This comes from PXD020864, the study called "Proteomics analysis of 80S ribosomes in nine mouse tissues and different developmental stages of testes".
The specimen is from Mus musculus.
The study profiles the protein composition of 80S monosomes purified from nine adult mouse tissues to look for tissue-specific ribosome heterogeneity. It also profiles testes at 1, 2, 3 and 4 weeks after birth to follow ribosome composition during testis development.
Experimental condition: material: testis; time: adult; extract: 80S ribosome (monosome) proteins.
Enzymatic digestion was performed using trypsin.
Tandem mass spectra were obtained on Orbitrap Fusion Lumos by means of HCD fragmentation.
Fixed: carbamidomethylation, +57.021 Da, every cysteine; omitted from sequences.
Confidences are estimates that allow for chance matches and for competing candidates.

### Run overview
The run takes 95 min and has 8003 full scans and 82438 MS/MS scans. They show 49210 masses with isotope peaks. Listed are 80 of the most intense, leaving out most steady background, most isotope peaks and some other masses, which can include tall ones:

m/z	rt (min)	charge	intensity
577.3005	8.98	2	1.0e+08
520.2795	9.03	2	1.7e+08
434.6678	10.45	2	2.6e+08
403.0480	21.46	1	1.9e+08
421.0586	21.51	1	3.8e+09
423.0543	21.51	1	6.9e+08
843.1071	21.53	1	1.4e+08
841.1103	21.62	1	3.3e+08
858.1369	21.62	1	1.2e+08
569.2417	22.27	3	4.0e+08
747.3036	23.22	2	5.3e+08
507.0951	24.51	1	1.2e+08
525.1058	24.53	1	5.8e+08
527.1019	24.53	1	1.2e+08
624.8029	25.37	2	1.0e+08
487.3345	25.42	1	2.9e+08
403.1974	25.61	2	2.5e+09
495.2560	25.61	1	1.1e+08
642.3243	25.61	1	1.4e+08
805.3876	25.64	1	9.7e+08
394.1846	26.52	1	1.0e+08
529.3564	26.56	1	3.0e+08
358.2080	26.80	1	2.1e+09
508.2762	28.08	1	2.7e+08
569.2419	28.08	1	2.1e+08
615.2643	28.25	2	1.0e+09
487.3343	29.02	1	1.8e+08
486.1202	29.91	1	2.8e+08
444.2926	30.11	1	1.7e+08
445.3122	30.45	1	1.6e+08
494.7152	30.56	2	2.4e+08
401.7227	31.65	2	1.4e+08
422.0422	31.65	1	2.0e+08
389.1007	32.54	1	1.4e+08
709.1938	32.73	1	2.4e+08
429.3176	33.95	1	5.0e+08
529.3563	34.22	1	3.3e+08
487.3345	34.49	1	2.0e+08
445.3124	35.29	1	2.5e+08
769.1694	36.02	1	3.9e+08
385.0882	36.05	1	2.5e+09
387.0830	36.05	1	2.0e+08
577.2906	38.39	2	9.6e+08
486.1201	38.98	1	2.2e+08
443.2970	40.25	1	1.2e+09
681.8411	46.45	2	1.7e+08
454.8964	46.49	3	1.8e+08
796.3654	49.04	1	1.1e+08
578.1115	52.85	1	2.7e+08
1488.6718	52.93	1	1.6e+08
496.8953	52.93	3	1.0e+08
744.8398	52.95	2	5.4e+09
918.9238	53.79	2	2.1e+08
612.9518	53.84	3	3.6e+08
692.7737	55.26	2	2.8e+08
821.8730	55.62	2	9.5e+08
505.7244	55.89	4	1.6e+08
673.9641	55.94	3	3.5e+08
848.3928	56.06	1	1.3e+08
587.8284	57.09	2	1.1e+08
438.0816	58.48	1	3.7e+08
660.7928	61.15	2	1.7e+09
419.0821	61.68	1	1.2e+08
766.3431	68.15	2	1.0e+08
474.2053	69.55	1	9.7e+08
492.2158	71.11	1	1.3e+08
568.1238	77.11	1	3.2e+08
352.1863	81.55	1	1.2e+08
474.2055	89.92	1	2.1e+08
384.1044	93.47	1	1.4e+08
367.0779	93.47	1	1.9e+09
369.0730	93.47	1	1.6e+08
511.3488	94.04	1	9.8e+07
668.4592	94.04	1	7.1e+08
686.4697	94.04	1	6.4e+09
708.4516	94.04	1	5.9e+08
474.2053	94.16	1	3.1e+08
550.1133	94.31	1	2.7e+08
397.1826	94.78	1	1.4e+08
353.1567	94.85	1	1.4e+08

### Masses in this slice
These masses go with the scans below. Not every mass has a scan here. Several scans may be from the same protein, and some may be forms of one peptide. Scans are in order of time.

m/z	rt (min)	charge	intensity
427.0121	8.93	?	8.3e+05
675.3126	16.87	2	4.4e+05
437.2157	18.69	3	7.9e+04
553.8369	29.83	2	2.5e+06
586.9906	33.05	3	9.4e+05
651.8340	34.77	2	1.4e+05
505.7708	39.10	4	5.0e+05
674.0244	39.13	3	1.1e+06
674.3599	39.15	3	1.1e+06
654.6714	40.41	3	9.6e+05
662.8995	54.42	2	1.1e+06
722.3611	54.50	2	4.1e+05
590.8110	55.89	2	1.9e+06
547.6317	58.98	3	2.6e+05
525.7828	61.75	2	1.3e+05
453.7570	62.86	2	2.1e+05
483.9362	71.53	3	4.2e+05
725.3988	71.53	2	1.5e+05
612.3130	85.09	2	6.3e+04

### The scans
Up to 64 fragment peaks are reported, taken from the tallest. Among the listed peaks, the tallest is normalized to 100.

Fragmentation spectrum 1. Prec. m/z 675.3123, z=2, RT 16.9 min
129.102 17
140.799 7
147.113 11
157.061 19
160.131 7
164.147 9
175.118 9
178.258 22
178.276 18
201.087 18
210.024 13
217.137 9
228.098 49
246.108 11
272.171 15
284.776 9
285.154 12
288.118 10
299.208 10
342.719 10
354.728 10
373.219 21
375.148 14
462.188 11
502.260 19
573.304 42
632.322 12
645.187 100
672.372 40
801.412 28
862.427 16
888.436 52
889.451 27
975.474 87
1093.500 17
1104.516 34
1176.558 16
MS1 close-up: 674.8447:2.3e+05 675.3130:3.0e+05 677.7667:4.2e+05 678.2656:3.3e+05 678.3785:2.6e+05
Leading candidate: SSAESSEVAETPR
P(correct): 0.99
Protein: Leucine rich repeat containing 37 (Lrrc37, A2A9H6)
Fragment matches: [(175.118, "y_1"), (272.171, "y_2"), (373.219, "y_3"), (502.260, "y_4"), (573.304, "y_5"), (672.372, "y_6"), (801.412, "y_7"), (888.436, "y_8"), (975.474, "y_9"), (1104.516, "y_10"), (246.108, "b_3"), (375.148, "b_4"), (462.188, "b_5"), (157.061, "b_2-H2O"), (228.098, "b_3-H2O"), (201.087, "int AE"), (288.118, "int SAE")]

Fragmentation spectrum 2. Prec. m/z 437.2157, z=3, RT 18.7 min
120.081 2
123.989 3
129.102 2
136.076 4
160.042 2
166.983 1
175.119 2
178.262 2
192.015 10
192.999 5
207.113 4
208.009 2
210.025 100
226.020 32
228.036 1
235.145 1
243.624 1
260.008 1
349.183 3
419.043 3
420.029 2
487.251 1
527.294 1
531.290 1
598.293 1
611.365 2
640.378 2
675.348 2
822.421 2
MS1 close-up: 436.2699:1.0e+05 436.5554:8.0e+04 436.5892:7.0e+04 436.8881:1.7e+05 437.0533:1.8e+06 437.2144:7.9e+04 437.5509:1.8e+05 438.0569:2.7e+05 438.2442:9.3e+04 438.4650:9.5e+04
Leading candidate: KAASEYENEIR
P(correct): 0.90
Protein: Sarcolemmal membrane-associated protein (Slmap, Q3URD3)
Fragment matches: [(175.119, "y_1"), (531.290, "y_4"), (487.251, "b_5"), (136.076, "Imm-Y")]

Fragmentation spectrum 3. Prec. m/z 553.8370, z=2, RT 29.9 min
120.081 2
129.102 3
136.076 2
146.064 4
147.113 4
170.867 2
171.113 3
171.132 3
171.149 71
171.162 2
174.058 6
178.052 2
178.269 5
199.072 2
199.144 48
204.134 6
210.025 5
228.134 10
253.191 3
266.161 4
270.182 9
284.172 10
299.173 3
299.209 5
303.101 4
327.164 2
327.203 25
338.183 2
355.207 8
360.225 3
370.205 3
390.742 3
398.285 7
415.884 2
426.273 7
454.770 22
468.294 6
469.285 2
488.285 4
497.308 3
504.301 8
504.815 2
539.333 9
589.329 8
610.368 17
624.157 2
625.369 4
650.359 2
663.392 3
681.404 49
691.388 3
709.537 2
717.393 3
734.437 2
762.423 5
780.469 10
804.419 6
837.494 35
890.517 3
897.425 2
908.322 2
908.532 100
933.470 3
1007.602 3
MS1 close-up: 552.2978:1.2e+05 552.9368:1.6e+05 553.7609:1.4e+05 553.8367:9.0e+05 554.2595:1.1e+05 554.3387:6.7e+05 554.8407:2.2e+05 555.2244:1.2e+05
Leading candidate: VVAGVAAALAHK
P(correct): 0.99
Protein: Beta-globin (Hbb-bs, A8DUK4)
Fragment matches: [(147.113, "y_1"), (284.172, "y_2"), (355.207, "y_3"), (468.294, "y_4"), (539.333, "y_5"), (610.368, "y_6"), (681.404, "y_7"), (780.469, "y_8"), (390.742, "y_8(2+)"), (837.494, "y_9"), (908.532, "y_10"), (454.770, "y_10(2+)"), (1007.602, "y_11"), (504.301, "y_11(2+)"), (199.144, "b_2"), (270.182, "b_3"), (327.203, "b_4"), (426.273, "b_5"), (497.308, "b_6"), (129.102, "y_1-H2O"), (266.161, "y_2-H2O"), (338.183, "y_3-NH3"), (171.149, "a_2"), (299.209, "a_4"), (171.113, "int VA"), (228.134, "int VAG"), (299.173, "int AGVA")]

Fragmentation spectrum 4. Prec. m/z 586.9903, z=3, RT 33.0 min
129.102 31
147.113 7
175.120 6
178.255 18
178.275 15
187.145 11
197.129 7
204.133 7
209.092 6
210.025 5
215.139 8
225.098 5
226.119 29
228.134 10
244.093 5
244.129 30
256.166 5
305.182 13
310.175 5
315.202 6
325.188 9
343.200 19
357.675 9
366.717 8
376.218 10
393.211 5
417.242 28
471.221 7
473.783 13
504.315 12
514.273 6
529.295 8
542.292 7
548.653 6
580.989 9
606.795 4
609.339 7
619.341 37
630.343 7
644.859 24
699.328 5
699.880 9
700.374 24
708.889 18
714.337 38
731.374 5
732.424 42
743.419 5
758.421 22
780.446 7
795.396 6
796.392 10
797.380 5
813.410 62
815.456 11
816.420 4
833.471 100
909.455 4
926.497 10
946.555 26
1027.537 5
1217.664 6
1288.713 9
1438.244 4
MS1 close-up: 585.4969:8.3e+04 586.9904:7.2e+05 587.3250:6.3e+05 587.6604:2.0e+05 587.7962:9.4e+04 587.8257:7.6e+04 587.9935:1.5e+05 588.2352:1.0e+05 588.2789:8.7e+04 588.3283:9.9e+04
Leading candidate: DKVQAGDVITIDKATGK
P(correct): 0.99
Protein: RuvB-like 2 (Ruvbl2, Q9WTM5)
Fragment matches: [(147.113, "y_1"), (204.133, "y_2"), (305.182, "y_3"), (376.218, "y_4"), (504.315, "y_5"), (619.341, "y_6"), (310.175, "y_6(2+)"), (732.424, "y_7"), (366.717, "y_7(2+)"), (833.471, "y_8"), (417.242, "y_8(2+)"), (946.555, "y_9"), (473.783, "y_9(2+)"), (1217.664, "y_12"), (609.339, "y_12(2+)"), (1288.713, "y_13"), (644.859, "y_13(2+)"), (708.889, "y_14(2+)"), (758.421, "y_15(2+)"), (548.653, "y_16(3+)"), (244.129, "b_2"), (343.200, "b_3"), (542.292, "b_5"), (714.337, "b_7"), (357.675, "b_7(2+)"), (813.410, "b_8"), (926.497, "b_9"), (1027.537, "b_10"), (514.273, "b_10(2+)"), (129.102, "y_1-H2O"), (815.456, "y_8-H2O"), (699.880, "y_14-H2O(2+)"), (700.374, "y_14-NH3(2+)"), (226.119, "b_2-H2O"), (325.188, "b_3-H2O"), (795.396, "b_8-H2O"), (796.392, "b_8-NH3"), (315.202, "a_3"), (580.989, "parent-H2O(3+)"), (187.145, "int IT-CO"), (197.129, "int IT-H2O"), (215.139, "int IT"), (228.134, "int VQ"), (244.093, "int AGD")]

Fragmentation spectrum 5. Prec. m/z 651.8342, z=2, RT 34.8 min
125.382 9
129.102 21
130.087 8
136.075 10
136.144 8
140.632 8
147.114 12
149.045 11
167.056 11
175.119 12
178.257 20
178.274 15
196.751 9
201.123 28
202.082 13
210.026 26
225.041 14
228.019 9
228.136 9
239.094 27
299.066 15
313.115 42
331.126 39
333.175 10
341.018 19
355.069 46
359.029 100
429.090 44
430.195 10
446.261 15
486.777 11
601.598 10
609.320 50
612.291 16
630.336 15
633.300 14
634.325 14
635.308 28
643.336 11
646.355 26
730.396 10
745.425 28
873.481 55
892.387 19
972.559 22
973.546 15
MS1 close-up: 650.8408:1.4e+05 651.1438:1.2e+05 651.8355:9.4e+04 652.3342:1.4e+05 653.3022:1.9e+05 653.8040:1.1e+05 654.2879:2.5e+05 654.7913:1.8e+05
Leading candidate: [+43.0058]-GTEVQVDDIKR
P(correct): 0.75
Lower-ranked matches: other - 0.25
Protein: RuvB-like 2 (Ruvbl2, Q9WTM5), if the peptide is right
Fragment matches: [(175.119, "y_1"), (646.355, "y_5"), (745.425, "y_6"), (873.481, "y_7"), (972.559, "y_8"), (486.777, "y_8(2+)"), (202.082, "b_2"), (331.126, "b_3"), (430.195, "b_4"), (313.115, "b_3-H2O")]

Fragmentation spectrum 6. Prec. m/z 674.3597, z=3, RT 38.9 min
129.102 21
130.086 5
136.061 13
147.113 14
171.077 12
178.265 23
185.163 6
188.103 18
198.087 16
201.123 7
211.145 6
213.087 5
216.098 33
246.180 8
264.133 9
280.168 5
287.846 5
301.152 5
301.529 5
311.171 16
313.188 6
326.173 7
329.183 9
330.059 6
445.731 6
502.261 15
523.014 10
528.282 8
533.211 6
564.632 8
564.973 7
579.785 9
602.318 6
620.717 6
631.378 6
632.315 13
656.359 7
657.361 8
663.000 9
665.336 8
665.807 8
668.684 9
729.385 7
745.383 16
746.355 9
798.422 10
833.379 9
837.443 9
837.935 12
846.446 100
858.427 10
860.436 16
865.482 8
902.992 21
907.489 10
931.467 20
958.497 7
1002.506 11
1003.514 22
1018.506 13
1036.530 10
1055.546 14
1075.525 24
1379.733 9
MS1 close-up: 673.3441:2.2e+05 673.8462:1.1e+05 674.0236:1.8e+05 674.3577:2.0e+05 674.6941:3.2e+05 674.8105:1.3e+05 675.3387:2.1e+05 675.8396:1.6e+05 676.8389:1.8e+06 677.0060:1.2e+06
Leading candidate: NTLPSKETIEQEKEFVK with an M+1 precursor
P(correct): 0.90
Protein: Thymosin beta 15a (Tmsb15a, A2AEH9)
Fragment matches: [(147.113, "y_1"), (246.180, "y_2"), (907.489, "y_7"), (1036.530, "y_8"), (846.446, "y_14(2+)"), (564.632, "y_14(3+)"), (902.992, "y_15(2+)"), (216.098, "b_2"), (329.183, "b_3"), (129.102, "y_1-H2O"), (130.086, "y_1-NH3"), (445.731, "y_7-NH3(2+)"), (837.443, "y_14-H2O(2+)"), (837.935, "y_14-NH3(2+)"), (198.087, "b_2-H2O"), (311.171, "b_3-H2O"), (188.103, "a_2"), (313.188, "int PSK"), (656.359, "int PSKETI"), (657.361, "int PSKETI isotope")]

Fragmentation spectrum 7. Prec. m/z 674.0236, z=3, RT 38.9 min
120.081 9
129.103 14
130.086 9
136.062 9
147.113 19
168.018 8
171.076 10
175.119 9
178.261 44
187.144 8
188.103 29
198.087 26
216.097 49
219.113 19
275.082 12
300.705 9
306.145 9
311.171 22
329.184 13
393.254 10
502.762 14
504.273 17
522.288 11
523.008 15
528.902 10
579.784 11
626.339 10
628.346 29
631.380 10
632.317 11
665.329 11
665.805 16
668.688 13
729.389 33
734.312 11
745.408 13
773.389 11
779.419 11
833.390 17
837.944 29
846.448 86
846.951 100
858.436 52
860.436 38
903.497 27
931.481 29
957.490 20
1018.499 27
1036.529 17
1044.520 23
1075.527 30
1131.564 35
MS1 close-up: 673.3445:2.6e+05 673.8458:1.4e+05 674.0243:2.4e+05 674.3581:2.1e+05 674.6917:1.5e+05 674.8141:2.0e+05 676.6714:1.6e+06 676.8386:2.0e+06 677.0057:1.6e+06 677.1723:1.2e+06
Leading candidate: NTLPSKETIEQEKEFVK
P(correct): 0.90
Protein: Thymosin beta 15a (Tmsb15a, A2AEH9)
Fragment matches: [(147.113, "y_1"), (393.254, "y_3"), (522.288, "y_4"), (779.419, "y_6"), (1036.529, "y_8"), (846.448, "y_14(2+)"), (216.097, "b_2"), (329.184, "b_3"), (129.103, "y_1-H2O"), (130.086, "y_1-NH3"), (504.273, "y_4-H2O"), (745.408, "y_12-H2O(2+)"), (837.944, "y_14-NH3(2+)"), (198.087, "b_2-H2O"), (311.171, "b_3-H2O"), (188.103, "a_2"), (120.081, "Imm-F"), (846.951, "y_14(2+) isotope")]

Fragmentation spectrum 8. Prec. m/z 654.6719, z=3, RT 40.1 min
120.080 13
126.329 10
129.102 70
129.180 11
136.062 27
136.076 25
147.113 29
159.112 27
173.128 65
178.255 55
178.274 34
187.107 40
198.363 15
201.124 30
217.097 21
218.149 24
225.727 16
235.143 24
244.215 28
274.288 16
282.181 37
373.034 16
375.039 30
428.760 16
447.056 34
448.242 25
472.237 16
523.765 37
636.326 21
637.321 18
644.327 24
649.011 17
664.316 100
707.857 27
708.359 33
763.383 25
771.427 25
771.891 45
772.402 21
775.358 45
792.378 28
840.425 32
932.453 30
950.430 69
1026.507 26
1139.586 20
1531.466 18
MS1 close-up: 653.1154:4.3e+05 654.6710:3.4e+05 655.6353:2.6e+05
Leading candidate: VSLLKDDLQGTQSETEAK
P(correct): 0.99
Protein: Sarcolemmal membrane-associated protein (Slmap, Q3URD3)
Fragment matches: [(147.113, "y_1"), (218.149, "y_2"), (448.242, "y_4"), (664.316, "y_6"), (792.378, "y_7"), (950.430, "y_9"), (775.358, "y_14(2+)"), (187.107, "b_2"), (771.427, "b_7"), (129.102, "y_1-H2O"), (201.124, "y_2-NH3"), (282.181, "b_3-H2O"), (159.112, "a_2"), (472.237, "int LKDD")]

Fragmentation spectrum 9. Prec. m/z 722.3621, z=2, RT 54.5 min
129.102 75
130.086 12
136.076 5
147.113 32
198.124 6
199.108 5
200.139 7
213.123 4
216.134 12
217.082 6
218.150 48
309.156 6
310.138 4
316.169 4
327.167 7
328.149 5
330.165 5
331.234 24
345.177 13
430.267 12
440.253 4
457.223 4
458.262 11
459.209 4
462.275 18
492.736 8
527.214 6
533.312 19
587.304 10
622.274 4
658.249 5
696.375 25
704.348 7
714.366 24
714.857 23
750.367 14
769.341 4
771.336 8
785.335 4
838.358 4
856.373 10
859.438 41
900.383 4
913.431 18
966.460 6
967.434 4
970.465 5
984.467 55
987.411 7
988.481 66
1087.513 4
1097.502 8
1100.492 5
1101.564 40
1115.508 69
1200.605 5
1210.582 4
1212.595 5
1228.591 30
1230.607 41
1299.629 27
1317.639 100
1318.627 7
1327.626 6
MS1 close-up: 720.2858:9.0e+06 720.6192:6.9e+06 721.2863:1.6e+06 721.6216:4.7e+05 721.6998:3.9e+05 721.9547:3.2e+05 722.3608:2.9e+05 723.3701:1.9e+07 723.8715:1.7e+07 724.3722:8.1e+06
Leading candidate: unassigned

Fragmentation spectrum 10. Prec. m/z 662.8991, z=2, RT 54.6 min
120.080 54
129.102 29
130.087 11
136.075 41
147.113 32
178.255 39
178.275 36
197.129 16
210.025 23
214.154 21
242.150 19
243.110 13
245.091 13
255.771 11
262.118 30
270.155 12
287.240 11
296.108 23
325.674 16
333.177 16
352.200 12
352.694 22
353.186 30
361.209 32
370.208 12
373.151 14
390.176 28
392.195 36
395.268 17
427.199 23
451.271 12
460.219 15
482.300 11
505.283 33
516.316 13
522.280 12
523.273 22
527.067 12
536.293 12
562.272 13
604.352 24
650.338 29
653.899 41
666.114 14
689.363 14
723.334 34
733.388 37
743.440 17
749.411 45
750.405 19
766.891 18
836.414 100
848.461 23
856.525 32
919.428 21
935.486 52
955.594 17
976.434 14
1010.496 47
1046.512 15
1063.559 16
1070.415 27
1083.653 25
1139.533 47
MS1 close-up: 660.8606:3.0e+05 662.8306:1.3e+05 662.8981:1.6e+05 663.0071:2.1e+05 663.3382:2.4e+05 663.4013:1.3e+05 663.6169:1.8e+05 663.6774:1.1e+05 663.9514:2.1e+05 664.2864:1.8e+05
Leading candidate: QIQVLQVQLQK
P(correct): 0.90
Protein: Sarcolemmal membrane-associated protein (Slmap, Q3URD3)
Fragment matches: [(147.113, "y_1"), (516.316, "y_4"), (743.440, "y_6"), (856.525, "y_7"), (955.594, "y_8"), (1083.653, "y_9"), (242.150, "b_2"), (370.208, "b_3"), (129.102, "y_1-H2O"), (130.087, "y_1-NH3"), (352.200, "b_3-H2O"), (353.186, "b_3-NH3"), (214.154, "a_2"), (653.899, "parent-H2O(2+)")]
Likely co-fragmented peptide: FNQVLDQFGEK, charge 2, m/z 662.83; its peaks: b_2 262.118, y_3 333.177, b_3 390.176, y_6 723.334, y_7 836.414, y_8 935.486

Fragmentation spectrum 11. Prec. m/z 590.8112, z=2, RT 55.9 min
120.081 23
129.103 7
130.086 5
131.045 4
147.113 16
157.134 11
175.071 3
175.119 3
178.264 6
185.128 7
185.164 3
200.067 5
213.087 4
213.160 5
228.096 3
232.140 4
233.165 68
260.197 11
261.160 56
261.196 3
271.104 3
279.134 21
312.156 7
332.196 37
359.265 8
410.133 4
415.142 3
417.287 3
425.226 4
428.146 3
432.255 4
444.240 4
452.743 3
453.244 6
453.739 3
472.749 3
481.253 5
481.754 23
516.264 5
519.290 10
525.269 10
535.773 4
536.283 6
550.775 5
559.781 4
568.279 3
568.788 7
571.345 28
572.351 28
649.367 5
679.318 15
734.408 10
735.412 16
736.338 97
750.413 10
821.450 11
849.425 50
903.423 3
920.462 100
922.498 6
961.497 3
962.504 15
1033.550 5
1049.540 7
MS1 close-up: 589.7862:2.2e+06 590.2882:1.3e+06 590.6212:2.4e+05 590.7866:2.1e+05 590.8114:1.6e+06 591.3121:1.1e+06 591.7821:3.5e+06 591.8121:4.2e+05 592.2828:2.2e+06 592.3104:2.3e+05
Leading candidate: FLALGCSSLGR
P(correct): 0.99
Protein: Ropporin-1-like protein (Ropn1l, Q9EQ00)
Fragment matches: [(175.119, "y_1"), (232.140, "y_2"), (432.255, "y_4"), (519.290, "y_5"), (679.318, "y_6"), (736.338, "y_7"), (849.425, "y_8"), (920.462, "y_9"), (1033.550, "y_10"), (261.160, "b_2"), (332.196, "b_3"), (233.165, "a_2"), (157.134, "int LA-CO"), (175.071, "int SS"), (185.128, "int LA"), (120.081, "Imm-F")]

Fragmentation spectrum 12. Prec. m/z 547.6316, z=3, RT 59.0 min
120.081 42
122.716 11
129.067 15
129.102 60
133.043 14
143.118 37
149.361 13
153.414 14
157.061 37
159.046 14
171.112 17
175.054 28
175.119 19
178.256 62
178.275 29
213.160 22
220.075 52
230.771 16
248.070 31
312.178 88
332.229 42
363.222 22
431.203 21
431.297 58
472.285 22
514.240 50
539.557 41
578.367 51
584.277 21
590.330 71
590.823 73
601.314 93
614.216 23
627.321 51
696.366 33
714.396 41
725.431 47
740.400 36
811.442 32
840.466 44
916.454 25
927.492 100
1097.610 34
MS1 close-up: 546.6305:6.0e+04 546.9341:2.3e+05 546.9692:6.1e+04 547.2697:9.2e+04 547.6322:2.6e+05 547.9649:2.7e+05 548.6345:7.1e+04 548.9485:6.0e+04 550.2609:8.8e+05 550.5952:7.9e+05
Leading candidate: KNGMIGLSDFFVGKK
P(correct): 0.99
Protein: Ropporin-1-like protein (Ropn1l, Q9EQ00)
Fragment matches: [(332.229, "y_3"), (431.297, "y_4"), (578.367, "y_5"), (725.431, "y_6"), (363.222, "y_6(2+)"), (840.466, "y_7"), (927.492, "y_8"), (1097.610, "y_10"), (431.203, "b_4"), (601.314, "b_6"), (714.396, "b_7"), (916.454, "b_9"), (129.102, "y_1-H2O"), (584.277, "b_6-NH3"), (120.081, "Imm-F")]
Likely co-fragmented peptide: CSPDPGLTALLSDHR, charge 3, m/z 546.94; its peaks: y_1 175.119, b_2 248.070, y_2 312.178, y_4 514.240, y_5 627.321, y_6 740.400, y_7 811.442

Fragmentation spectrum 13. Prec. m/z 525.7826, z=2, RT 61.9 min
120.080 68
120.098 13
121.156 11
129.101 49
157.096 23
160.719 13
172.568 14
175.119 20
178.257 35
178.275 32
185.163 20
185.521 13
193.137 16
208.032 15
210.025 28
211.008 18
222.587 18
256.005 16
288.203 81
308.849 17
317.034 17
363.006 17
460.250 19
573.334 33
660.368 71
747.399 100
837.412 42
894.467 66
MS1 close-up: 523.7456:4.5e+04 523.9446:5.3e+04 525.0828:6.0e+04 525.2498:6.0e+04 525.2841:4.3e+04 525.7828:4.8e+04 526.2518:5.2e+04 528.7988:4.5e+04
Leading candidate: GVFSSLGDLR
P(correct): 0.99
Protein: Leucine rich repeat containing 37 (Lrrc37, A2A9H6)
Fragment matches: [(175.119, "y_1"), (288.203, "y_2"), (460.250, "y_4"), (573.334, "y_5"), (660.368, "y_6"), (747.399, "y_7"), (894.467, "y_8"), (157.096, "b_2"), (129.101, "a_2"), (120.080, "Imm-F")]

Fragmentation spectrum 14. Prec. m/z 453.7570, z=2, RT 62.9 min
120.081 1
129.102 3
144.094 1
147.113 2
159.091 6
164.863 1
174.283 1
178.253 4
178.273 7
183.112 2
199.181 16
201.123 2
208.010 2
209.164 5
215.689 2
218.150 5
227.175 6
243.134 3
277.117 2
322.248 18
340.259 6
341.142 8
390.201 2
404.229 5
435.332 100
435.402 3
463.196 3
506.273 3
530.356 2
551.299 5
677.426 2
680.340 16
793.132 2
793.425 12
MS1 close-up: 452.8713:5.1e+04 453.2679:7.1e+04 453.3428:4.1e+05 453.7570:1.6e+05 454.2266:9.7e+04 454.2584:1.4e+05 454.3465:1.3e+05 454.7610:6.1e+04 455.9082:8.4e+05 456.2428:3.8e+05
Leading candidate: ILEFWAK
P(correct): 0.99
Protein: Melanoma-associated antigen B18 (Mageb18, Q8BQR7)
Fragment matches: [(147.113, "y_1"), (218.150, "y_2"), (404.229, "y_3"), (551.299, "y_4"), (680.340, "y_5"), (793.425, "y_6"), (227.175, "b_2"), (129.102, "y_1-H2O"), (201.123, "y_2-NH3"), (209.164, "b_2-H2O"), (199.181, "a_2"), (390.201, "int LEF"), (463.196, "int EFW"), (120.081, "Imm-F"), (159.091, "Imm-W")]

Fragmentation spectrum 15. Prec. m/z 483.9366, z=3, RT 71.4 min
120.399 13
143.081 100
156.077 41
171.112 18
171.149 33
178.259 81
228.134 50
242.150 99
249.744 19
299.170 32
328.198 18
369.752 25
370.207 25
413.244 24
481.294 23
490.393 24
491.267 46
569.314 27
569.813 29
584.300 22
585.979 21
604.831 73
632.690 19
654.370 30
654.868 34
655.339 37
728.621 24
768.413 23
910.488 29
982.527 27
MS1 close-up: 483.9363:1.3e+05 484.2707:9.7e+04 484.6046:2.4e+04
Leading candidate: [+43.0058]-VVAGVAAALAHKYH
P(correct): 0.85
Lower-ranked matches: other - 0.15
Protein: Beta-globin (Hbb-bs, A8DUK4)
Fragment matches: [(156.077, "y_1"), (584.300, "y_4"), (655.339, "y_5"), (768.413, "y_6"), (910.488, "y_8"), (491.267, "y_9(2+)"), (569.314, "y_11(2+)"), (604.831, "y_12(2+)"), (654.370, "y_13(2+)"), (143.081, "b_1"), (242.150, "b_2"), (370.207, "b_4"), (171.112, "int VA"), (228.134, "int VAG"), (299.170, "int AGVA"), (569.813, "y_11(2+) isotope"), (654.868, "y_13(2+) isotope")]

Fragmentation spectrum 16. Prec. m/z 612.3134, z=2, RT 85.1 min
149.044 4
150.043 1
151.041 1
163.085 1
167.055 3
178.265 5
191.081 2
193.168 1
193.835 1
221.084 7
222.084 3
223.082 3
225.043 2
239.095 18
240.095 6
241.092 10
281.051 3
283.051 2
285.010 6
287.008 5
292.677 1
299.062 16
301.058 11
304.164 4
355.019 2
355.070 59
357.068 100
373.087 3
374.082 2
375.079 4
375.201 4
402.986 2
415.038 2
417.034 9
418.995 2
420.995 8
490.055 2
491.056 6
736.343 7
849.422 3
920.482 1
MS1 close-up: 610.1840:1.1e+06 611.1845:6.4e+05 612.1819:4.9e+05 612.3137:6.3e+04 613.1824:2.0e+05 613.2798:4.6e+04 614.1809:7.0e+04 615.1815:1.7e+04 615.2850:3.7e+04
Leading candidate: [+43.0058]-FLALGCSSLGR
P(correct): 0.40
Lower-ranked matches: other - 0.60
Protein: Ropporin-1-like protein (Ropn1l, Q9EQ00), if the peptide is right
Fragment matches: [(736.343, "y_7"), (849.422, "y_8"), (191.081, "b_1"), (304.164, "b_2"), (375.201, "b_3"), (163.085, "a_1")]

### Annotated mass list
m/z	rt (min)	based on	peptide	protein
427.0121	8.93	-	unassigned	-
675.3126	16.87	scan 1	SSAESSEVAETPR	Lrrc37
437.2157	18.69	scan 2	KAASEYENEIR	Slmap
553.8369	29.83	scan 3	VVAGVAAALAHK	Hbb-bs
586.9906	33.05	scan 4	DKVQAGDVITIDKATGK	Ruvbl2
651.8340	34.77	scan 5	[+43.0058]-GTEVQVDDIKR (uncertain)	Ruvbl2, if the peptide is right
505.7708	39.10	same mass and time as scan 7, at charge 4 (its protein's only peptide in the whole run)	NTLPSKETIEQEKEFVK	Tmsb15a (rests on one peptide)
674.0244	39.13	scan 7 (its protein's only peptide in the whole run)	NTLPSKETIEQEKEFVK	Tmsb15a (rests on one peptide)
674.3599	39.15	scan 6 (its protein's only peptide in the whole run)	NTLPSKETIEQEKEFVK with an M+1 precursor	Tmsb15a (rests on one peptide)
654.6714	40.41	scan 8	VSLLKDDLQGTQSETEAK	Slmap
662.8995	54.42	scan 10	QIQVLQVQLQK	Slmap
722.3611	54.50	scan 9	unassigned	-
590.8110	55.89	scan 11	FLALGCSSLGR	Ropn1l
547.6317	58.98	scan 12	KNGMIGLSDFFVGKK	Ropn1l
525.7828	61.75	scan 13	GVFSSLGDLR	Lrrc37
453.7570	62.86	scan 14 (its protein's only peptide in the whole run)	ILEFWAK	Mageb18 (rests on one peptide)
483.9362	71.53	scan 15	[+43.0058]-VVAGVAAALAHKYH	Hbb-bs
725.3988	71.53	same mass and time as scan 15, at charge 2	[+43.0058]-VVAGVAAALAHKYH	Hbb-bs
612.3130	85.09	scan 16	[+43.0058]-FLALGCSSLGR (only a guess)	Ropn1l, if the peptide is right

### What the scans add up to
- Scans 1 and 13: 2 peptides of Leucine rich repeat containing 37 (Lrrc37, A2A9H6). These scans cover residues 3311-3320 and 3631-3643 of its 3643 residues.
- Scans 2, 8 and 10: 3 peptides of Sarcolemmal membrane-associated protein (Slmap, Q3URD3). These scans cover residues 496-513, 561-571 and 638-648 of its 845 residues.
- Scans 3 and 15: 2 peptides of Beta-globin (Hbb-bs, A8DUK4). These scans cover residues 134-147 of its 147 residues.
- Scans 11 and 12: 2 peptides of Ropporin-1-like protein (Ropn1l, Q9EQ00). These scans cover residues 129-139 and 202-216 of its 218 residues. Scan 16 may belong here too.